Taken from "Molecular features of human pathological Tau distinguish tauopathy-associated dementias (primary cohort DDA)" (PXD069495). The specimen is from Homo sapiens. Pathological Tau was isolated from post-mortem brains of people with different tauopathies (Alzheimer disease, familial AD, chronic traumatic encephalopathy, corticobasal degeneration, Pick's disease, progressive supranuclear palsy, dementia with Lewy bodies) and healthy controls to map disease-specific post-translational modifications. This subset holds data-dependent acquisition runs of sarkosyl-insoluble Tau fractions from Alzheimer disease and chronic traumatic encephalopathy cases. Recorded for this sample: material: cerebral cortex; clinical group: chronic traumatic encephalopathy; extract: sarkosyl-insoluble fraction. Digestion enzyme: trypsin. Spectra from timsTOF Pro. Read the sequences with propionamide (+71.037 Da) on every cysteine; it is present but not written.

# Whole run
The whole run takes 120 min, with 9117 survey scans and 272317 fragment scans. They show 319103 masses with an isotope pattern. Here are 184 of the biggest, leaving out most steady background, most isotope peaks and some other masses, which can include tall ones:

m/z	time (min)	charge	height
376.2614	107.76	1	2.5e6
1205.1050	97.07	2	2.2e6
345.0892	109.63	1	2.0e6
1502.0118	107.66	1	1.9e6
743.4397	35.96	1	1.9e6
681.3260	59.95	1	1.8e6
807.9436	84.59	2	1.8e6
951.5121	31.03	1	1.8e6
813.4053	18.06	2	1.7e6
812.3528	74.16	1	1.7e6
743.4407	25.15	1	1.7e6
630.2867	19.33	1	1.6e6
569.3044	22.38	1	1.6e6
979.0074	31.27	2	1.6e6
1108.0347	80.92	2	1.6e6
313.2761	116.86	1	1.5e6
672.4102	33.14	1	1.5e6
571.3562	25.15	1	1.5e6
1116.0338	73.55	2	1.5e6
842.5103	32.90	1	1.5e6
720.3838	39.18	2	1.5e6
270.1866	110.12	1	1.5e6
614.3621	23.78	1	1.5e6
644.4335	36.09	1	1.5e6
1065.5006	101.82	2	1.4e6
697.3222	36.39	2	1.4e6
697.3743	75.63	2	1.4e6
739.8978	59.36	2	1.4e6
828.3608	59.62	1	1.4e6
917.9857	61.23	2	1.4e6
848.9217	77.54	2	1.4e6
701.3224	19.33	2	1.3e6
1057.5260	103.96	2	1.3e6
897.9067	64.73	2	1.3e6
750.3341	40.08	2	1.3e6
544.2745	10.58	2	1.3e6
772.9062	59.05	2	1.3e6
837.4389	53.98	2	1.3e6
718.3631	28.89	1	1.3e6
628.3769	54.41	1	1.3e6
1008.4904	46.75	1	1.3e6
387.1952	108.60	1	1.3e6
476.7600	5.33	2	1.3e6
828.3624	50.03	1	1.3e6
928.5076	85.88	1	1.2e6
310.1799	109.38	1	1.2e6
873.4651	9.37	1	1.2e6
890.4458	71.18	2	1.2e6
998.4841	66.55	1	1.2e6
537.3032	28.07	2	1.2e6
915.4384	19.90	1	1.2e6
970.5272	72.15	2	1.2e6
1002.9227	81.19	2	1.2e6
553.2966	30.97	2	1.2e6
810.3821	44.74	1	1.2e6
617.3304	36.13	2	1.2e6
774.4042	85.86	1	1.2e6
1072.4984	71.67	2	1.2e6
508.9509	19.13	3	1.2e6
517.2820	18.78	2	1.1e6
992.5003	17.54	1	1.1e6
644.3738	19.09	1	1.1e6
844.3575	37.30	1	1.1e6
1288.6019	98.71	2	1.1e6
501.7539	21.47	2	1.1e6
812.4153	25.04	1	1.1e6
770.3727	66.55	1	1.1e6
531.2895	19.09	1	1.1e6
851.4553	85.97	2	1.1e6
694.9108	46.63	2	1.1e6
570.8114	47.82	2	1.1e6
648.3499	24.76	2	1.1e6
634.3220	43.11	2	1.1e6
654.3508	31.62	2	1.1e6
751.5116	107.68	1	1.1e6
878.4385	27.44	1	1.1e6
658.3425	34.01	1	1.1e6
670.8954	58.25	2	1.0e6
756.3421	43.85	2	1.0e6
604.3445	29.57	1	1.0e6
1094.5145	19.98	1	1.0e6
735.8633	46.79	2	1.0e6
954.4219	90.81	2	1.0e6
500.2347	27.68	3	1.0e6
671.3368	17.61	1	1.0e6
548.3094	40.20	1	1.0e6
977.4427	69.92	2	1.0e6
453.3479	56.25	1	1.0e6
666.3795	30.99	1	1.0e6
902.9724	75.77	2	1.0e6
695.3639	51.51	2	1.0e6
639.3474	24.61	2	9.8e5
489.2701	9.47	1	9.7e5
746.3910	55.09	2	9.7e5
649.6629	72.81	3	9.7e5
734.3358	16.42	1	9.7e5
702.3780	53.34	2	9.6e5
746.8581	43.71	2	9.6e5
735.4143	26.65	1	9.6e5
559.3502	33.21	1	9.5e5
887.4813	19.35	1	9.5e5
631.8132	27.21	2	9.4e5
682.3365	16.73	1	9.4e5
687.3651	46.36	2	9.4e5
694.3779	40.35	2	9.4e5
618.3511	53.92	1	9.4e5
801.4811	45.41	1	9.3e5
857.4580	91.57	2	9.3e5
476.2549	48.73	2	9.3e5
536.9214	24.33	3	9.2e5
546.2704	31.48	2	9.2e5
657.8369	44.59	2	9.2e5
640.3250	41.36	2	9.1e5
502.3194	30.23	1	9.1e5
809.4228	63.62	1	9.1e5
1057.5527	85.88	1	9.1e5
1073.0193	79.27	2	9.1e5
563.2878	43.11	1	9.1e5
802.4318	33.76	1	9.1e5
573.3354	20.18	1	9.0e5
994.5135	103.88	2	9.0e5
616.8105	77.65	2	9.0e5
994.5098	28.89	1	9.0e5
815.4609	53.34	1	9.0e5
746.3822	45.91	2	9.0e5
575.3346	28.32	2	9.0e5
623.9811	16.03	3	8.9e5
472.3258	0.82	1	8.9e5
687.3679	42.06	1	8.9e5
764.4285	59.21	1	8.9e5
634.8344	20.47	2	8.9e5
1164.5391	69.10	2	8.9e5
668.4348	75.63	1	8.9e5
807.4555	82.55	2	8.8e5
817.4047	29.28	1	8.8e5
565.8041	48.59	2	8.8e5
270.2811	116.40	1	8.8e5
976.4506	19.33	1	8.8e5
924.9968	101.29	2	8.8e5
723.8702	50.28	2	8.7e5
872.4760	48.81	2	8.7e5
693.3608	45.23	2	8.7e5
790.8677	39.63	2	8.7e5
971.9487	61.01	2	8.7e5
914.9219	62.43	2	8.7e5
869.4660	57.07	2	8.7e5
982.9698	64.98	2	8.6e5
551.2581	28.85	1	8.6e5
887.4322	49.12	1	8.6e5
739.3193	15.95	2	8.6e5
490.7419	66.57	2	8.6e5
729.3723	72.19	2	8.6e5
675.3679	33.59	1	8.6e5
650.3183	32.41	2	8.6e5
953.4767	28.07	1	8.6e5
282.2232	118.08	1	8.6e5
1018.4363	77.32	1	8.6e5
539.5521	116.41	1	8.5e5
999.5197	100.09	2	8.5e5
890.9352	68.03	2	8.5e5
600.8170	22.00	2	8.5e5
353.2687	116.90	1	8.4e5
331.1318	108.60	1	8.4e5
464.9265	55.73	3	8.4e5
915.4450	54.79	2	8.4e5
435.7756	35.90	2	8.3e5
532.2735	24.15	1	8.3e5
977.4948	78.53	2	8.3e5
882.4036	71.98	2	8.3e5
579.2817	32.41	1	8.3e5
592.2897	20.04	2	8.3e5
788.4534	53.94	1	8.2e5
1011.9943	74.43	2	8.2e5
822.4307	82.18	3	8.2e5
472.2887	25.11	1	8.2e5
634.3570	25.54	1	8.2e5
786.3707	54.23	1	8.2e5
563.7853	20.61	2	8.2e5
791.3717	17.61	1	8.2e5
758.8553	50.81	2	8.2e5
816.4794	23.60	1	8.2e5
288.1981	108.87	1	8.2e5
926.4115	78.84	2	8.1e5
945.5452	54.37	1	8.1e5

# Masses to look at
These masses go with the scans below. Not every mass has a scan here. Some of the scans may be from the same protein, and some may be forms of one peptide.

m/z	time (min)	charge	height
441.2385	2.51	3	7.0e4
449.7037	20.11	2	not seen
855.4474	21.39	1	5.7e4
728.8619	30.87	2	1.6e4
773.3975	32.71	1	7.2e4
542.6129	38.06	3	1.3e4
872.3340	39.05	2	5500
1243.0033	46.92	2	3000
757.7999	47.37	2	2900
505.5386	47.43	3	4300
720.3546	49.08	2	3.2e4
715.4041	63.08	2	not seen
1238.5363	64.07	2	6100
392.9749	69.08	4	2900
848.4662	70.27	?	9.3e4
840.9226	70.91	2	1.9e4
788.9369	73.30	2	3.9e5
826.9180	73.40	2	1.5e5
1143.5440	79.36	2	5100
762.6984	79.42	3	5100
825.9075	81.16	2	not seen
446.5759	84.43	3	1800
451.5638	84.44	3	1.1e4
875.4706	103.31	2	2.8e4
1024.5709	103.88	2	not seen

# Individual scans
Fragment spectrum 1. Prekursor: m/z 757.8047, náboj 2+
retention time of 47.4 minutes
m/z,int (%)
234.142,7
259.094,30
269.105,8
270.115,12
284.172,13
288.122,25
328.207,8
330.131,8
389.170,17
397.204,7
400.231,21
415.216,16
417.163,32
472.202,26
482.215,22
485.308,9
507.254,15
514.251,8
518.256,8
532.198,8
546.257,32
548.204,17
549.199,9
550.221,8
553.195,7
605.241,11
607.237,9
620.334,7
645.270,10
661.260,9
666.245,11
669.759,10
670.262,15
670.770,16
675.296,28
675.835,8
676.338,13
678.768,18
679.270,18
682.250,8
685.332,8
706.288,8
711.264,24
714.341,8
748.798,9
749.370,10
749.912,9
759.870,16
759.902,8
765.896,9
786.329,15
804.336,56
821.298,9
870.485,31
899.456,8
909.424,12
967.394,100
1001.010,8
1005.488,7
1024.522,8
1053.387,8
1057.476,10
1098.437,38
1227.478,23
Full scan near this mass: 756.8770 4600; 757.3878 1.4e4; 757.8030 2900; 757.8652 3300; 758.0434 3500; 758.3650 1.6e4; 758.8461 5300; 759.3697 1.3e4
Proposed peptide: SAEEMYEEMMHK (99%)
Peak labels: y7 = 967.394, y6 = 804.336, y8 = 1098.437, y4 = 546.257, b4 = 417.163, internal EE = 259.094, y5 = 675.296, b3 = 288.122, b6 = 711.264, y9 = 1227.478, y10^2+ iso1 = 679.270, y10^2+ = 678.768, b5 = 548.204, y3 = 415.216, y10-NH3^2+ iso1 = 670.770, y6-H2O = 786.329, y10-NH3^2+ = 670.262, y2 = 284.172, y9-H2O^2+ = 605.241, y10-H2O^2+ = 669.759, precursor-H2O^2+ = 748.798, internal AEE = 330.131, internal MH = 269.105, y3-H2O = 397.204, internal EEMY = 553.195

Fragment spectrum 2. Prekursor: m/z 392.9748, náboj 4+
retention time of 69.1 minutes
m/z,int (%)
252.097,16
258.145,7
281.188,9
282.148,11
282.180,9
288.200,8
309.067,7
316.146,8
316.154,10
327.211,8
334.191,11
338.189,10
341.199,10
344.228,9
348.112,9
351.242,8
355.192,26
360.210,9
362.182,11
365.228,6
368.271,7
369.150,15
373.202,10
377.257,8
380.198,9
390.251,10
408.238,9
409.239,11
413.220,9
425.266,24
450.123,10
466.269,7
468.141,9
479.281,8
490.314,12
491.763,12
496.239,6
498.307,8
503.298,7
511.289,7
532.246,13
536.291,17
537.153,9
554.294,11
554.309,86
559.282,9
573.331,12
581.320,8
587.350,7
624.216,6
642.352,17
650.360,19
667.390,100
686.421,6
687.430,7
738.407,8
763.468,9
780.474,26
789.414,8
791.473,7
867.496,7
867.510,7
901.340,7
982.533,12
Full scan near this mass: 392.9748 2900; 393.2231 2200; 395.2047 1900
Proposed peptide: FKPTIDSIIEHLR (99%)
Peak labels: y5 = 667.390, y4 = 554.309, y6 = 780.474, y3 = 425.266, y5-NH3 = 650.360, y4-H2O = 536.291, y8 = 982.533, y8^2+ = 491.763, y3-NH3 = 408.238, y2 = 288.200, b7 = 789.414, y7 = 867.510, b5 = 587.350

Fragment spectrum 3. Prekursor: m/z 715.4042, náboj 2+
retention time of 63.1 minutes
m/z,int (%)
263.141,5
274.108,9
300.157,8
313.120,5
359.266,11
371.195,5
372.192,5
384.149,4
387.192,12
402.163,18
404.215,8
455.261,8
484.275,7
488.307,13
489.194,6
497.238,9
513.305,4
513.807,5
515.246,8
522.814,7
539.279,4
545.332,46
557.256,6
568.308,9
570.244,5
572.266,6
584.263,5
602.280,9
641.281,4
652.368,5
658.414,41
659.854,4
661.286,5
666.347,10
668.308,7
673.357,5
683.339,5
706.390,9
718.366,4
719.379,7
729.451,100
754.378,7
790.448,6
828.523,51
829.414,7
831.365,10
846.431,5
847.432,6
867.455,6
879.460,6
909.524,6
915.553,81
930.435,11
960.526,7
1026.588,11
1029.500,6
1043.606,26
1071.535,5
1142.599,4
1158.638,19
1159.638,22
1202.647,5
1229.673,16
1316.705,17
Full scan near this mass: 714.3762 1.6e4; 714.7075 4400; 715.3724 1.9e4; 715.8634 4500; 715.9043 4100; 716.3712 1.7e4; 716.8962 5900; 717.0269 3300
Proposed peptide: ISADQSVALGELVK (99%)
Peak labels: y7 = 729.451, y9 = 915.553, y8 = 828.523, y5 = 545.332, y6 = 658.414, y10 = 1043.606, y11 iso1 = 1159.638, y11 = 1158.638, internal SADQ = 402.163, y13 = 1316.705, y12 = 1229.673, y4 = 488.307, b4 = 387.192, y10-NH3 = 1026.588, y3 = 359.266, b5-H2O = 497.238, precursor-H2O^2+ = 706.390, b6 = 602.280, internal LGE = 300.157, b5 = 515.246, b8-H2O = 754.378, b9-H2O = 867.455, y10-H2O^2+ iso1 = 513.807, internal ALGE = 371.195, b7-H2O = 683.339, b6-H2O = 584.263, b11 = 1071.535, y10-H2O^2+ = 513.305

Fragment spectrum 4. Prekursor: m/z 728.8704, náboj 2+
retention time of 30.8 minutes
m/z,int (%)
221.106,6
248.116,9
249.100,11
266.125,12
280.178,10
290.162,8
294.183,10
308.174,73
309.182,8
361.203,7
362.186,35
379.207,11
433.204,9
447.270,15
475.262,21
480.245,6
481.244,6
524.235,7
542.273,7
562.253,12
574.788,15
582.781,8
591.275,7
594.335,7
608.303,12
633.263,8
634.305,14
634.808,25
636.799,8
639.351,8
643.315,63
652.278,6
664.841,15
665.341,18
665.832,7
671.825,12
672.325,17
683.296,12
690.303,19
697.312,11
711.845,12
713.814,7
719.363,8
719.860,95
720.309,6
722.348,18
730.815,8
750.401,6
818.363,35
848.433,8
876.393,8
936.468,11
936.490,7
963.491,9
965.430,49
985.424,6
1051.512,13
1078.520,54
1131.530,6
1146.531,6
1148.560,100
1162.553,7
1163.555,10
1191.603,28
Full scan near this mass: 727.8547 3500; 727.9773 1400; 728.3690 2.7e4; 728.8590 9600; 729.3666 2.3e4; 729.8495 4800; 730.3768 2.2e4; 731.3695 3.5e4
Proposed peptide: QHLLFQQEEER (99%)
Peak labels: precursor-H2O^2+ = 719.860, y8 = 1078.520, y7 = 965.430, b3-NH3 = 362.186, y6 = 818.363, y9 = 1191.603, b4-NH3 = 475.262, y5 = 690.303, y10^2+ iso1 = 665.341, y10^2+ = 664.841, b2 = 266.125, y4 = 562.253, b2-NH3 = 249.100, b3 = 379.207, b2-H2O = 248.116, y3 = 433.204, b5 = 639.351, b3-H2O = 361.203, b6-NH3 = 750.401
Likely interfering peptide: LGHPDTLNQGEFK (2+, m/z 728.37): y2 = 294.183, b3 = 308.174, y4 = 480.245, y5 = 608.303, y6 = 722.348, y9 = 1051.512, y10 = 1148.560, b11 = 1162.553

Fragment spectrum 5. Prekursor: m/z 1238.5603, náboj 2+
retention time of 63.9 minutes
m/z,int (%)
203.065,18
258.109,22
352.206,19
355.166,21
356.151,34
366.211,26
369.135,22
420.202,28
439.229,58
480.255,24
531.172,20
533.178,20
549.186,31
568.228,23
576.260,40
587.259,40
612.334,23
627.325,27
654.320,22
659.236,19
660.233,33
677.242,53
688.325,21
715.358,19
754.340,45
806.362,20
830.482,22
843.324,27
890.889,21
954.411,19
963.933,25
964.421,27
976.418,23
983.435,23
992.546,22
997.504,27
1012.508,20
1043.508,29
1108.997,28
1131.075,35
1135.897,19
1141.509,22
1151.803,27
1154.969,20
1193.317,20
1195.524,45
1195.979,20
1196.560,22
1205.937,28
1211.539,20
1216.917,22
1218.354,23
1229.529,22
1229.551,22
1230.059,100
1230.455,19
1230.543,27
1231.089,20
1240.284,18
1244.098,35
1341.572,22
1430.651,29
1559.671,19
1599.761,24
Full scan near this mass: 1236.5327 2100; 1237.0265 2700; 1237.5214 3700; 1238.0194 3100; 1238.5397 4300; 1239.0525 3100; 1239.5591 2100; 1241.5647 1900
Proposed peptide: ITQHFSTEEIEDEYVTDYTR (90%)
Peak labels: precursor-NH3^2+ = 1230.059, y3 = 439.229, b12 = 1430.651, b5 = 627.325, b4 = 480.255, precursor-H2O^2+ = 1229.551, b13 = 1559.671

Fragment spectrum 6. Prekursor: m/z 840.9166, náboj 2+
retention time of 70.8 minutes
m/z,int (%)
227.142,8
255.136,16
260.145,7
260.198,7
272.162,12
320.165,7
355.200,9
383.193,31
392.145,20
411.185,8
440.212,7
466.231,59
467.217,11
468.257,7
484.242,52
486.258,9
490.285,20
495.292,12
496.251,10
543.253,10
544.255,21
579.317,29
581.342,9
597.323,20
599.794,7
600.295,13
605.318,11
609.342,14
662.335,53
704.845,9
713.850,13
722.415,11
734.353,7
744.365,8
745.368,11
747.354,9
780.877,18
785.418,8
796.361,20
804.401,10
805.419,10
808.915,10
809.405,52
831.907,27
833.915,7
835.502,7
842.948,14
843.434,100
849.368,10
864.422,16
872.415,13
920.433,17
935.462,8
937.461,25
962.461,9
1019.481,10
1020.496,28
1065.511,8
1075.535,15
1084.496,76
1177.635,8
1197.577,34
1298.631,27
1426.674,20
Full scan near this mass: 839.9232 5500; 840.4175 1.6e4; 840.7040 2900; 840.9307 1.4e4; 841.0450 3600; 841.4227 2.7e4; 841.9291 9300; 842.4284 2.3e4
Proposed peptide: (+27.99)-EIQTLMQFGDTEIK (25%)
Peak labels: y6 = 662.335, y7 = 809.405, precursor-H2O^2+ = 831.907, y8 = 937.461, y4 = 490.285, y8-NH3 = 920.433, b7 = 872.415, y5 = 605.318, b8 = 1019.481, b6 = 744.365, y2 = 260.198

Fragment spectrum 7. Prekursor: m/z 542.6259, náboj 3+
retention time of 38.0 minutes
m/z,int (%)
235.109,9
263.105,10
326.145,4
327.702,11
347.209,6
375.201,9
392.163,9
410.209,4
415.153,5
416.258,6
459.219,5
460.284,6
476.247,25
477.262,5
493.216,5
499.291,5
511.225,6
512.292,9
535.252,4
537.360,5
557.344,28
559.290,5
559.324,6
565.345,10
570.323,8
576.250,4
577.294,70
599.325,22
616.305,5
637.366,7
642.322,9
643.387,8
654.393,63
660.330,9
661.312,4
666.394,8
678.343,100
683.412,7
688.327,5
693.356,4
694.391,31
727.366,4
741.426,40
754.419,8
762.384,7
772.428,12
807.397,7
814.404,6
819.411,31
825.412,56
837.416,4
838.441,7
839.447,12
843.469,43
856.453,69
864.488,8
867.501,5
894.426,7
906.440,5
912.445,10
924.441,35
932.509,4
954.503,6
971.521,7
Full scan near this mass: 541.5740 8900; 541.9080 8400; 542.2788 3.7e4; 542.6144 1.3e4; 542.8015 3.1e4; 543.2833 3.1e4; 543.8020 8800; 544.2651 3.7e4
Proposed peptide: RPTPLEIGYSSHLR (90%)
Peak labels: y12-NH3^2+ = 678.343, b6 = 694.391, y7 = 819.411, y5 = 599.325, b5 = 565.345, y4 = 512.292, b8 = 864.488, a6 = 666.394, y6 = 762.384, y7^2+ = 410.209, y8 = 932.509

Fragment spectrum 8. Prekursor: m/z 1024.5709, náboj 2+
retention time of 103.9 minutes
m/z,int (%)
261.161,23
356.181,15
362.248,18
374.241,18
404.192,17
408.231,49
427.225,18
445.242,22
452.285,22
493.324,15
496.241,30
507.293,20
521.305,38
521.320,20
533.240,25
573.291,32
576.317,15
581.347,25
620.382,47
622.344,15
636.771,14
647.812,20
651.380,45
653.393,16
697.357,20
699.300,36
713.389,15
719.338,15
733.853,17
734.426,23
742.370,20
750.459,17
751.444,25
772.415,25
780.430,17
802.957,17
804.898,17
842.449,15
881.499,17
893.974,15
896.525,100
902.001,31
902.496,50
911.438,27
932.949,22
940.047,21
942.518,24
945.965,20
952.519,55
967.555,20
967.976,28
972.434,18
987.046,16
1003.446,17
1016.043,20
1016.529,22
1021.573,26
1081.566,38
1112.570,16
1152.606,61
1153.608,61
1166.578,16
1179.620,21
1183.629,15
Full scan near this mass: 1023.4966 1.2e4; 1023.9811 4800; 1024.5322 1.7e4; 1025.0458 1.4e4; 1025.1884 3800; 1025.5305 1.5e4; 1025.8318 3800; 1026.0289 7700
Proposed peptide: FLFLVGGFAEAPLLQQAVQ (99%)
Peak labels: y8 = 896.525, b11 = 1152.606, b11 iso1 = 1153.608, b9 = 952.519, b3 = 408.231, b5 = 620.382, internal PLLQQA = 651.380, b4 = 521.305, b10 = 1081.566, y5 = 573.291, b2 = 261.161, b7 = 734.426, internal PLLQ = 452.285, y4 = 445.242, precursor-NH3^2+ = 1016.043, y9 = 967.555, b8 = 881.499

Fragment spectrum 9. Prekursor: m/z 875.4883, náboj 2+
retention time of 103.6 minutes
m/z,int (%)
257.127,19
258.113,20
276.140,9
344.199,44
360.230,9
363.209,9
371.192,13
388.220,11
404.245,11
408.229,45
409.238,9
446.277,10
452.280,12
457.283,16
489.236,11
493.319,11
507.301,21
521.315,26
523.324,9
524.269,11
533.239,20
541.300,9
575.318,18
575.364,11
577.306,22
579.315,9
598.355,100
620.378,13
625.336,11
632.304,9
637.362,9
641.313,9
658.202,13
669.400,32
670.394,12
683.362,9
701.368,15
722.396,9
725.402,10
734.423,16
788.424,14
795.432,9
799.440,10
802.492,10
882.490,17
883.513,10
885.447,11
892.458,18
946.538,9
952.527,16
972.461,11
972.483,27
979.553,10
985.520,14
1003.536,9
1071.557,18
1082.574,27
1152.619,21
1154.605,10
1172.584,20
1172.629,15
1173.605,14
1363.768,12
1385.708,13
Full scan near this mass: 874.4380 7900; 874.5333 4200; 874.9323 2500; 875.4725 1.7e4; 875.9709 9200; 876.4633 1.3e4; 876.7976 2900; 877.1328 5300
Relative to scan 8, this peptide measures about 298.17 Da lighter. The peaks in common include scan 8's b3, b4, b5, b7, b9 and b11. Moved by the same mass: that scan's y8 to 598.355 (y5 here), y9 to 669.400 (y6 here).
Proposed peptide: FLFLVGGFAEAPLLQQ (99%)
Peak labels: y5 = 598.355, b3 = 408.229, y6 = 669.400, b4 = 521.315, b11 = 1152.619, y2-NH3 = 258.113, y2-H2O = 257.127, b7 = 734.423, b9 = 952.527, b5 = 620.378, y3-NH3 = 371.192, a4 = 493.319, y3 = 388.220, internal FLV = 360.230

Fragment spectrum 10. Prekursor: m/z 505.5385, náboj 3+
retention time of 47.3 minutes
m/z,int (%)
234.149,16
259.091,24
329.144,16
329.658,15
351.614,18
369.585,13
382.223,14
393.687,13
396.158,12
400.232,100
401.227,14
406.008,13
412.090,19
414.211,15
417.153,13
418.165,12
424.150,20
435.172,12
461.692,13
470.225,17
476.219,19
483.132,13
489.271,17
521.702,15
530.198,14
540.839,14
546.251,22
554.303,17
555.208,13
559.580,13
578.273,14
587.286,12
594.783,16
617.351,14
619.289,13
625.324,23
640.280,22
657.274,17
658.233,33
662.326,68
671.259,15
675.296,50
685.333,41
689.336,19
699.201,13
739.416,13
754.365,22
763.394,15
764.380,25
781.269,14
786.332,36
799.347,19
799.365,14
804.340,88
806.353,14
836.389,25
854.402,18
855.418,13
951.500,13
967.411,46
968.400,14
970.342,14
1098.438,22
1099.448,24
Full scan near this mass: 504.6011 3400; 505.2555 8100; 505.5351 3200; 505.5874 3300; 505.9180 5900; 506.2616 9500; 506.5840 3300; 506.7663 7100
The same neutral mass as scan 1, at another charge and at about the same time. The peaks in common include scan 1's b4, y4, y5, y6, y7 and y8.
Proposed peptide: SAEEMYEEMMHK (90%)
Peak labels: y6 = 804.340, y5 = 675.296, y7 = 967.411, y6-H2O = 786.332, y8 iso1 = 1099.448, y8 = 1098.438, y4 = 546.251, internal EMY = 424.150, y5-H2O = 657.274, y5-H2O^2+ = 329.144, b5-H2O = 530.198, b4 = 417.153

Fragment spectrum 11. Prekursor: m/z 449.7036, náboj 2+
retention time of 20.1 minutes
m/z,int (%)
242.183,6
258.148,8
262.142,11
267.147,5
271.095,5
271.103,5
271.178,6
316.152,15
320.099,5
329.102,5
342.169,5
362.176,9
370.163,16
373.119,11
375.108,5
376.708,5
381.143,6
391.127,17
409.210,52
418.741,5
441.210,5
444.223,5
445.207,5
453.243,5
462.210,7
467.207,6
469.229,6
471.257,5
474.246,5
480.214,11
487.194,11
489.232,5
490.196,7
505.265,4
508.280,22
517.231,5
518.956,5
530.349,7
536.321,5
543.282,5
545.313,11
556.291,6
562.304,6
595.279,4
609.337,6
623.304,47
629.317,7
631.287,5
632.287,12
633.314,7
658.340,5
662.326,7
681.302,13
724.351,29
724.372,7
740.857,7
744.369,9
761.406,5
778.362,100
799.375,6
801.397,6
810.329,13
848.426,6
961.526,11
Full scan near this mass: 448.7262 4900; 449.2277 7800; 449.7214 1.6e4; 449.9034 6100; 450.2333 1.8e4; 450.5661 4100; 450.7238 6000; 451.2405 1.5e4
Proposed peptide: CTDVFDK (98%)
Peak labels: y3 = 409.210, y5 = 623.304, y6 = 724.351, y4 = 508.280, b3 = 391.127, internal TDV = 316.152, b3-H2O = 373.119, y2 = 262.142, b4 = 490.196

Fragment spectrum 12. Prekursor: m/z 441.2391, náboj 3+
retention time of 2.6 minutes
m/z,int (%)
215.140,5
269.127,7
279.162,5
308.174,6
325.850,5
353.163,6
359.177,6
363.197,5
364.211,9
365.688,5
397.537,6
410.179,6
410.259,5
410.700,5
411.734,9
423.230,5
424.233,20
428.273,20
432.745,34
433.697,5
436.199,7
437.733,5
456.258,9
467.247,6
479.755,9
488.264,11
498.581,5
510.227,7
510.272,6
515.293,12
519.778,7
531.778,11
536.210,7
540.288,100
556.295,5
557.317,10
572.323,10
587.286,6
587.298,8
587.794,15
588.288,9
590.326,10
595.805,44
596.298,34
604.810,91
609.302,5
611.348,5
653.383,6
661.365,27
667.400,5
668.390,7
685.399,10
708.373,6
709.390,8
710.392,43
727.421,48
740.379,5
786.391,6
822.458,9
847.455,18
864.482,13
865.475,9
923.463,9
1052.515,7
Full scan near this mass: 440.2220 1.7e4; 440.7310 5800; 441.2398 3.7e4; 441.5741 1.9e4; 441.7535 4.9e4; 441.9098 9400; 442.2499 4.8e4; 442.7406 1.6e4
Proposed peptide: IESQHGIERPR (99%)
Peak labels: y9^2+ = 540.288, y10^2+ = 604.810, y6 = 727.421, y10-H2O^2+ = 595.805, y6-NH3 = 710.392, y10-NH3^2+ = 596.298, y7^2+ = 432.745, y3 = 428.273, y7-NH3^2+ = 424.233, y7-NH3 = 847.455, y7 = 864.482, y8-NH3^2+ = 488.264, y9-NH3^2+ = 531.778, y4 = 557.317, internal GIER = 456.258, y6^2+ = 364.211, internal SQHG = 410.179, internal HGI = 308.174, y4^2+ = 279.162, a2 = 215.140

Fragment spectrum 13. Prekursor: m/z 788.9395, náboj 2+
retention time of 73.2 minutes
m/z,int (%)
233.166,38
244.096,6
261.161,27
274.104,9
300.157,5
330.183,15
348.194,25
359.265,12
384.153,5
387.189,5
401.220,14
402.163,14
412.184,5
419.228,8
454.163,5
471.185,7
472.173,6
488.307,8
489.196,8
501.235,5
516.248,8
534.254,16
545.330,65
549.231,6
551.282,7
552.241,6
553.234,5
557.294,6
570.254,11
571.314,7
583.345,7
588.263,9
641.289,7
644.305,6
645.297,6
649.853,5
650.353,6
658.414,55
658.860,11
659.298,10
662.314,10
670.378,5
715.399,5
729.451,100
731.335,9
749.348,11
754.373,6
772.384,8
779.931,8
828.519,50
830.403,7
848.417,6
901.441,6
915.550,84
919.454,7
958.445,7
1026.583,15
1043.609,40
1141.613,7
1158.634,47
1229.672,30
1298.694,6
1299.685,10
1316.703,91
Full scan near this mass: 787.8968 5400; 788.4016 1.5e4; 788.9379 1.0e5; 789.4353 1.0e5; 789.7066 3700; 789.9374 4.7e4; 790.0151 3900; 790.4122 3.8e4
Relative to scan 3, the neutral mass is about 147.07 Da heavier. Recurring here: scan 3's y6, y7, y8, y9, y10, y11, y12 and y13. Moved by the same mass: that scan's b4 to 534.254 (b5 here), b5 to 662.314 (b6 here), b6 to 749.348 (b7 here).
Proposed peptide: FISADQSVALGELVK (99%)
Peak labels: y7 = 729.451, y13 = 1316.703, y9 = 915.550, y5 = 545.330, y6 = 658.414, y8 = 828.519, y11 = 1158.634, y10 = 1043.609, a2 = 233.166, y12 = 1229.672, b2 = 261.161, b3 = 348.194, b5 = 534.254, b3-H2O = 330.183, y10-NH3 = 1026.583, b4-H2O = 401.220, internal SADQ = 402.163, y3 = 359.265, b7 = 749.348, y13^2+ = 658.860, y13-NH3 = 1299.685, b6 = 662.314, internal SAD = 274.104, b7-H2O = 731.335, precursor-H2O^2+ = 779.931, y4 = 488.307, b5-H2O = 516.248, b4 = 419.228, b8-H2O = 830.403, y11-NH3^2+ = 571.314, b9 = 919.454, y11-NH3 = 1141.613, b9-H2O = 901.441, b8 = 848.417, y13-H2O = 1298.694, b6-H2O = 644.305, y13-H2O^2+ iso1 = 650.353, internal LGE = 300.157, y14^2+ = 715.399, internal ISAD = 387.189, y13-H2O^2+ = 649.853

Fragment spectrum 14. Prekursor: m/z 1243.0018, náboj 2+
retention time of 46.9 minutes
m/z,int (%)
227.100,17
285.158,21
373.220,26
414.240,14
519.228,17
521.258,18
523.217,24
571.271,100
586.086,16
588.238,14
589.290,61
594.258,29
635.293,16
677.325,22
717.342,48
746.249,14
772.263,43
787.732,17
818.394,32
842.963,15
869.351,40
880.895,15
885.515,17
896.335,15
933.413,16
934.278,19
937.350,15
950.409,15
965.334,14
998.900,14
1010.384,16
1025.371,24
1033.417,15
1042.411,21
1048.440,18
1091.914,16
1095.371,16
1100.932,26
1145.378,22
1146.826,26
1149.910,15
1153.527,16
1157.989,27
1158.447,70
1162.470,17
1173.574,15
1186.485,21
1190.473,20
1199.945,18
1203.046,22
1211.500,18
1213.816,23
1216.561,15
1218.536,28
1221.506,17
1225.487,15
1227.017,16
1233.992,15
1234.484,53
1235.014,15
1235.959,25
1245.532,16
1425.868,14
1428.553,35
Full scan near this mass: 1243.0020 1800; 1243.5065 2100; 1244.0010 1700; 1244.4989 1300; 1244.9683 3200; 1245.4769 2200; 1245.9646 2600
Proposed peptide: SVDTSVQTDDEDQDEWDM(+15.99)PTR (90%)
Peak labels: b6-H2O = 571.271, b6 = 589.290, precursor-NH3^2+ = 1234.484, b7 = 717.342, b8 = 818.394, y3 = 373.220, y20-H2O^2+ = 1190.473, b10 = 1048.440, b9 = 933.413, y5 = 635.293, y17-NH3^2+ = 1033.417, precursor-H2O^2+ = 1233.992, y7 = 950.409

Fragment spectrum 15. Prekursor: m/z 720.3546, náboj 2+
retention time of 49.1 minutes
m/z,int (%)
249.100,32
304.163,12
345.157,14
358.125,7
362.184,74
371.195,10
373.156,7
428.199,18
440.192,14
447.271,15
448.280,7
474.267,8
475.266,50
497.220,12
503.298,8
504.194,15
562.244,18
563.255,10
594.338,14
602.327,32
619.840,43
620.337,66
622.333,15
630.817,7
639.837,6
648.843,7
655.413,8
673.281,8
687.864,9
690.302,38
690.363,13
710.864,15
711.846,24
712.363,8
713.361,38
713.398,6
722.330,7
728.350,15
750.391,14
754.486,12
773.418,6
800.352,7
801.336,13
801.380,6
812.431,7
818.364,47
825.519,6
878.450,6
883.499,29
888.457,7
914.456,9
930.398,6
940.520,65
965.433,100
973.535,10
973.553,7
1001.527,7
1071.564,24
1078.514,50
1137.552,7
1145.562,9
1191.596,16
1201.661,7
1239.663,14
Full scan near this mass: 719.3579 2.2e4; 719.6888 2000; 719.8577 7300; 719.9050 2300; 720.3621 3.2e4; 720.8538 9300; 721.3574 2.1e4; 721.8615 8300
Compared with scan 4, this peptide measures about 17.03 Da lighter. Shared peaks include scan 4's y4, y5, y6, y7, y8 and y9. Shifted by that mass: that scan's b2 to 249.100, b3 to 362.184, b5 to 622.333.
Proposed peptide: (-17.03)-QHLLFQQEEER (99%)
Peak labels: y7 = 965.433, b3 = 362.184, y8 = 1078.514, b4 = 475.266, y6 = 818.364, y5 = 690.302, b2 = 249.100, y4 = 562.244, y9 = 1191.596, b5 = 622.333, a4 = 447.271, b6 = 750.391, a5 = 594.338, b3-NH3 = 345.157, y6-NH3 = 801.336, y2 = 304.163, y5-NH3 = 673.281, y6-H2O = 800.352, b7 = 878.450

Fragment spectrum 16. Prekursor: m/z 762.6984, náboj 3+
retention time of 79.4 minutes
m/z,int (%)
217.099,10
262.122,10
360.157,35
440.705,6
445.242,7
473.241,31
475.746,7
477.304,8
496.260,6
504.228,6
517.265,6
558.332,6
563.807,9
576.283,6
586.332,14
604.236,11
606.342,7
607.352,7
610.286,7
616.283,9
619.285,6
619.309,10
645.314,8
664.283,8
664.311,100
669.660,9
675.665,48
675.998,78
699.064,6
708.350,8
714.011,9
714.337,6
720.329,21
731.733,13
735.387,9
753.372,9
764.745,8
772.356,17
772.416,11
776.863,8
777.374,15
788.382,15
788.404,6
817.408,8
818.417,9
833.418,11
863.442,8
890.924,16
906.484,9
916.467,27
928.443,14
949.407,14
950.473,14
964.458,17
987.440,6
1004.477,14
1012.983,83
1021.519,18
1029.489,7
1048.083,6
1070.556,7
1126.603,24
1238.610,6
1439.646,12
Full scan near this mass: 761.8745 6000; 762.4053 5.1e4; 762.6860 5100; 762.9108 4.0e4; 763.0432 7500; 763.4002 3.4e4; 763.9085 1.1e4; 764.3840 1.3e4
Proposed peptide: FNPFDLISDSEASQEETTKK (99%)
Peak labels: y18^2+ = 1012.983, internal PFD = 360.157, internal PFDL = 473.241, b8-H2O = 916.467, y13^2+ = 720.329, y9 = 1021.519, y17^2+ = 964.458, y16^2+ = 890.924, y9-NH3 = 1004.477, y8 = 950.473, y13 = 1439.646, y15^2+ = 833.418, b5-NH3 = 604.236, y11^2+ = 619.309, b2 = 262.122, y6 = 735.387, y7 = 863.442, y4 = 477.304, y14^2+ = 776.863, y8^2+ = 475.746, y5 = 606.342, y11-H2O^2+ = 610.286

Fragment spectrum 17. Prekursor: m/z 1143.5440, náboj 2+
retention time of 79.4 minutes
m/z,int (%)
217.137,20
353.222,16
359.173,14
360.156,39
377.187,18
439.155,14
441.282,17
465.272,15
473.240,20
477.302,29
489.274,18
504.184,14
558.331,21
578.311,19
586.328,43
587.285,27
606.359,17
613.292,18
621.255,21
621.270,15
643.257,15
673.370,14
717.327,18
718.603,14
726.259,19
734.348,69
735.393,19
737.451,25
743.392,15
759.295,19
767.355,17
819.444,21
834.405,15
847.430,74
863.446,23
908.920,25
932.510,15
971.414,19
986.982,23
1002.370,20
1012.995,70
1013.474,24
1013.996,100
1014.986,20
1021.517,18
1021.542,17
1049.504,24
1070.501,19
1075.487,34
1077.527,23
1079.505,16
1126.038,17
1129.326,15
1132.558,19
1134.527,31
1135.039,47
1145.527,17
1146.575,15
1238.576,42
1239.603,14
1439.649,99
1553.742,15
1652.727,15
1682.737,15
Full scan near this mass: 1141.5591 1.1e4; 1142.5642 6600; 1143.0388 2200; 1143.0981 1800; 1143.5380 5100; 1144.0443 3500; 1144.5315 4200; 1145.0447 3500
Same neutral mass as scan 16, at another charge and at about the same time. Recurring here: scan 16's y4, y6, y7, y9, y13 and y18^2+.
Proposed peptide: FNPFDLISDSEASQEETTKK (99%)
Peak labels: y13 = 1439.649, b7 = 847.430, y18^2+ = 1012.995, b6 = 734.348, precursor-NH3^2+ = 1135.039, internal PFDLI = 586.328, internal PFD = 360.156, precursor-H2O^2+ = 1134.527, y4 = 477.302, b9 = 1049.504, y7 = 863.446, a7 = 819.444, internal PFDL = 473.240, y10-H2O = 1132.558, b19^2+ = 1070.501, y6 = 735.393, internal FDLI = 489.274, y9 = 1021.517, b6-NH3 = 717.327, b5 = 621.270, b3 = 359.173

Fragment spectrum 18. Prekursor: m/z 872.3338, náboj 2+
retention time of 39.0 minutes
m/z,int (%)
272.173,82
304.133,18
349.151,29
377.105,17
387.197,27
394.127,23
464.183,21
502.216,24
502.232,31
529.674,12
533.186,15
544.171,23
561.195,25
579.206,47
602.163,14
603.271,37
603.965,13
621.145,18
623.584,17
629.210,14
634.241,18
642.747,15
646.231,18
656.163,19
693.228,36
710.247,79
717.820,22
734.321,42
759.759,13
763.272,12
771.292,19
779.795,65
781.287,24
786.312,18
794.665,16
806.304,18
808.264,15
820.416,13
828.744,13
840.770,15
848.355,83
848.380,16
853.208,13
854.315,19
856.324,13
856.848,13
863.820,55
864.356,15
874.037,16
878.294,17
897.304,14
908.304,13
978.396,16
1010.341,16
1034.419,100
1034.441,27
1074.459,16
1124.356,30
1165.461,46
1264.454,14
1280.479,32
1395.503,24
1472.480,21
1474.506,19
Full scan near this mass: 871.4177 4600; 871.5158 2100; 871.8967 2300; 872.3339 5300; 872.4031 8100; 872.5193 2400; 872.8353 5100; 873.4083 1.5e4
Proposed peptide: GQYDDMGENMTDDPR (99%)
Peak labels: y9 = 1034.419, y7 = 848.355, y2 = 272.173, b6 = 710.247, y13^2+ = 779.795, precursor-NH3^2+ = 863.820, b5 = 579.206, y10 = 1165.461, y6 = 734.321, y5 = 603.271, b6-NH3 = 693.228, y11 = 1280.479, y4 = 502.232, b10-NH3 = 1124.356, b3 = 349.151, y3 = 387.197, b5-H2O = 561.195, y12 = 1395.503, internal YDD = 394.127, b13 = 1472.480, b4 = 464.183, y13-NH3^2+ = 771.292, b8-H2O = 878.294, b9 = 1010.341

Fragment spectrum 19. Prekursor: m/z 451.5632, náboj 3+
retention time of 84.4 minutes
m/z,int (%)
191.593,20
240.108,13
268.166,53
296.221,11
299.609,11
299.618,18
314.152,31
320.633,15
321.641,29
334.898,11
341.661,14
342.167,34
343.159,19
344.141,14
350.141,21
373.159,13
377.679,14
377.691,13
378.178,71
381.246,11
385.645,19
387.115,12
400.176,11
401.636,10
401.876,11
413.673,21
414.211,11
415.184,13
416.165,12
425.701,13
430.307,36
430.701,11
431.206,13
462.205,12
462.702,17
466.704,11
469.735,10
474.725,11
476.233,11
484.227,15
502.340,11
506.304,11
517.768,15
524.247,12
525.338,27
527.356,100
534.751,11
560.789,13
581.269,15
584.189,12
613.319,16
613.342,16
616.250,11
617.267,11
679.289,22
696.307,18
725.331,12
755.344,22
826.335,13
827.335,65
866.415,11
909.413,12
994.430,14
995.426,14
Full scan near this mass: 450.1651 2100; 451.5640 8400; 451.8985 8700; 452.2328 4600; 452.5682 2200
Proposed peptide: no confident match

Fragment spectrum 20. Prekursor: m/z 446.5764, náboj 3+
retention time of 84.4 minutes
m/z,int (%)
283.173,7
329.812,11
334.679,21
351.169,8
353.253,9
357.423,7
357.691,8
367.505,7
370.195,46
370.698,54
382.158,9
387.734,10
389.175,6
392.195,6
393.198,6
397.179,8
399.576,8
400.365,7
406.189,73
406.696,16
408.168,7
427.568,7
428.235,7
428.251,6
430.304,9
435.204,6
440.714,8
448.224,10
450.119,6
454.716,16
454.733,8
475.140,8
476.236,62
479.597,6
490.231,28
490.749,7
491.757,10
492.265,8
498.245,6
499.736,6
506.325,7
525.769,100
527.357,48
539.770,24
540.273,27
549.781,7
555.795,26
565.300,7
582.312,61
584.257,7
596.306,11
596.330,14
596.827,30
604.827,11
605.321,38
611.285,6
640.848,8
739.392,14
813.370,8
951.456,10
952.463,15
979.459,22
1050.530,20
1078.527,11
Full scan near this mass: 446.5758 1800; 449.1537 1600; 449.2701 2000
Proposed peptide: GAVLFGLDPAVIK and a calcium ion in place of two protons (+37.947 Da), position not fixed by the fragments (90%)
Peak labels: y5 = 527.357, y11-NH3^2+ = 596.827, y10^2+ = 555.795, b10 = 979.459, a11 = 1050.530, y11-H2O^2+ = 596.330, b11 = 1078.527, y4 = 430.304, y12^2+ = 640.848, y12^3+ = 427.568, y9-NH3^2+ = 490.749

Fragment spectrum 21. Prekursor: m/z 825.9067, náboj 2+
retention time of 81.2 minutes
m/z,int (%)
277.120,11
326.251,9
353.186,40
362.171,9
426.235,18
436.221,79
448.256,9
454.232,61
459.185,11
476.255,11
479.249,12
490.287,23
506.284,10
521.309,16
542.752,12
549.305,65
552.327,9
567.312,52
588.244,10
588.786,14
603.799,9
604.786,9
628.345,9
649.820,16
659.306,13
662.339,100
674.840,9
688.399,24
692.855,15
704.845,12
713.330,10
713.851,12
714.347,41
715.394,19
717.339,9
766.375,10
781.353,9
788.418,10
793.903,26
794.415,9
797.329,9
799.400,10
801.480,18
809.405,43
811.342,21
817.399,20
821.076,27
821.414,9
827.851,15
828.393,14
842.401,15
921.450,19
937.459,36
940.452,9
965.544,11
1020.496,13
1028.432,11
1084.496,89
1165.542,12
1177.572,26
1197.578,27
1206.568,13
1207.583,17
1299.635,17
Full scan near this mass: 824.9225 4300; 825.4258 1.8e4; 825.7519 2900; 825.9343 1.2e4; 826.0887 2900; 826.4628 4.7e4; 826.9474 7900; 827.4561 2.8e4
Proposed peptide: (-18.01)-EIQTLM(+15.99)QFGDTEIK (75%)
Peak labels: y6 = 662.339, y9 = 1084.496, b4-H2O = 436.221, b5-H2O = 549.305, b4 = 454.232, b5 = 567.312, y7 = 809.405, b6 = 714.347, b3 = 353.186, y8 = 937.459, y10 = 1197.578, precursor-CH4SO^2+ = 793.903, y4 = 490.287, precursor-NH3^2+ = 817.399, a4 = 426.235, y11^2+ = 649.820, b7 = 842.401, y9-CH4SO = 1020.496, y12^2+ = 713.851, y9^2+ = 542.752, y12-H2O^2+ = 704.845, internal TLM(+15.99) = 362.171

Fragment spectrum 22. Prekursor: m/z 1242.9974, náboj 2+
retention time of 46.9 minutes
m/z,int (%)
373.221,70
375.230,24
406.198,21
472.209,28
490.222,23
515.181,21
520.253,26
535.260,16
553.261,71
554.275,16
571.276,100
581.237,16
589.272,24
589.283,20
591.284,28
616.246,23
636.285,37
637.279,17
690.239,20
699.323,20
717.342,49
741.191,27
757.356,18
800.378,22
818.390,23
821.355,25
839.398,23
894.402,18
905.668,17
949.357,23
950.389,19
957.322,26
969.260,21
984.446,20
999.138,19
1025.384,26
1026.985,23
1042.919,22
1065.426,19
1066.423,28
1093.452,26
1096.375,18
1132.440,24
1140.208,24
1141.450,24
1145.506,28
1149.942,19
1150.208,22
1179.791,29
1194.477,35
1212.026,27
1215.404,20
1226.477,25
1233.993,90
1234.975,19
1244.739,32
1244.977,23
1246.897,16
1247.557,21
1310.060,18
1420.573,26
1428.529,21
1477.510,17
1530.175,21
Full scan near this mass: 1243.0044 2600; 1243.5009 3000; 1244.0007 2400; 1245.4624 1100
Same precursor as scan 14 and at about the same time. The peaks in common include scan 14's b6, b7, b8, y3 and y7.
Proposed peptide: SVDTSVQTDDEDQDEWDM(+15.99)PTR (99%)
Peak labels: b6-H2O = 571.276, precursor-H2O^2+ = 1233.993, y3 = 373.221, b7 = 717.342, b5-H2O = 472.209, y4 = 520.253, b13 = 1420.573, y6 = 821.355, y19-NH3^2+ = 1141.450, b5 = 490.222, b8 = 818.390, b8-H2O = 800.378, b7-H2O = 699.323, b6 = 589.283, y8 = 1065.426, y7 = 950.389, y19^2+ = 1149.942

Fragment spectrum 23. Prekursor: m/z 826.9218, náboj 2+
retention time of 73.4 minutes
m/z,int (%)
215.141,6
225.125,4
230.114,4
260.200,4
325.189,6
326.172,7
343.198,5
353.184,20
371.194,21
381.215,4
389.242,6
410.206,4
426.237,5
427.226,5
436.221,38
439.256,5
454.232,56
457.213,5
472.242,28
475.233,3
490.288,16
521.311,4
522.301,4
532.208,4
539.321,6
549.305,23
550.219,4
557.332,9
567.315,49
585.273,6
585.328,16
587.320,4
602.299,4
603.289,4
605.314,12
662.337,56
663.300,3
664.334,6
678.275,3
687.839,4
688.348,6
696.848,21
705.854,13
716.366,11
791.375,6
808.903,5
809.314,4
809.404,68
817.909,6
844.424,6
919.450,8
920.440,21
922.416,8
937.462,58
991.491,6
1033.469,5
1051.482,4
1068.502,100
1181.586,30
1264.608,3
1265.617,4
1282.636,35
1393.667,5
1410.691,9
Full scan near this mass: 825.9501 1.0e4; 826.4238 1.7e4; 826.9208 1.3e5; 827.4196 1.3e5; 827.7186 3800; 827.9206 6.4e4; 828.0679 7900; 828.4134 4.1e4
Proposed peptide: EIQTLMQFGDTEIK (99%)
Peak labels: y9 = 1068.502, y7 = 809.404, y8 = 937.462, b4-H2O = 454.232, y6 = 662.337, b5-H2O = 567.315, y11 = 1282.636, y10 = 1181.586, b4 = 472.242, b3 = 371.194, y12-H2O^2+ = 696.848, y8-NH3 = 920.440, b3-H2O = 353.184, b5 = 585.328, y4 = 490.288, y12^2+ = 705.854, y5 = 605.314, b6 = 716.366, a5 = 557.332, y12 = 1410.691, y8-H2O = 919.450, a2 = 215.141, precursor-H2O^2+ = 817.909, b8 = 991.491, b7 = 844.424, y3 = 389.242, a3 = 343.198, y12-NH3 = 1393.667, y9-NH3 = 1051.482, b2-H2O = 225.125, y2 = 260.200, y11-NH3 = 1265.617, internal QT = 230.114, b11 = 1264.608

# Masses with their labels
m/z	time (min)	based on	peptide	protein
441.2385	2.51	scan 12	IESQHGIERPR	PCLO
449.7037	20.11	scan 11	CTDVFDK	HSPA12A
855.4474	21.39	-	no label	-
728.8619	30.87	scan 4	QHLLFQQEEER	PCLO
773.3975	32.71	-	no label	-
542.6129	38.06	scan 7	RPTPLEIGYSSHLR	PCLO
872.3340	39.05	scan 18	GQYDDMGENMTDDPR	PCLO
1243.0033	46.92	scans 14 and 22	SVDTSVQTDDEDQDEWDM(+15.99)PTR	PCLO
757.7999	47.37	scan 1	SAEEMYEEMMHK	PCLO
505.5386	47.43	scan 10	SAEEMYEEMMHK	PCLO
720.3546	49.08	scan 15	(-17.03)-QHLLFQQEEER	PCLO
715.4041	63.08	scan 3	ISADQSVALGELVK	HSPA12A
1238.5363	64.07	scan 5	ITQHFSTEEIEDEYVTDYTR	PCLO
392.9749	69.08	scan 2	FKPTIDSIIEHLR	HSPA12A
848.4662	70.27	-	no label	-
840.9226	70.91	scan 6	(+27.99)-EIQTLMQFGDTEIK (only a guess)	HSPA12A, if the peptide is right
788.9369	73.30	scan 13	FISADQSVALGELVK	HSPA12A
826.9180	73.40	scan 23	EIQTLMQFGDTEIK	HSPA12A
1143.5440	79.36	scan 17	FNPFDLISDSEASQEETTKK	PCLO
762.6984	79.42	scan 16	FNPFDLISDSEASQEETTKK	PCLO
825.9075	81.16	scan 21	(-18.01)-EIQTLM(+15.99)QFGDTEIK (uncertain)	HSPA12A, if the peptide is right
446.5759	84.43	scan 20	GAVLFGLDPAVIK and a calcium ion in place of two protons (+37.947 Da), position not fixed by the fragments	HSPA12A
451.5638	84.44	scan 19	no label	-
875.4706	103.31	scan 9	FLFLVGGFAEAPLLQQ	HSPA12A
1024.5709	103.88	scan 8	FLFLVGGFAEAPLLQQAVQ	HSPA12A

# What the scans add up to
- Scans 1, 4, 5, 7, 10, 12, 14, 15, 16, 17, 18 and 22: 8 peptides of Protein piccolo (PCLO, Q9Y6V0). These scans cover residues 173-192, 1913-1924, 2132-2151, 3265-3275, 3421-3435, 3467-3487, 3592-3605 and 3847-3857 of its 5142 residues.
- Scans 2, 3, 8, 9, 11, 13, 20 and 23: 8 peptides of Heat shock 70 kDa protein 12A (HSPA12A, O43301). These scans cover residues 452-464, 477-495, 517-529, 564-585 and 641-654 of its 675 residues. Scans 6 and 21 may belong here too.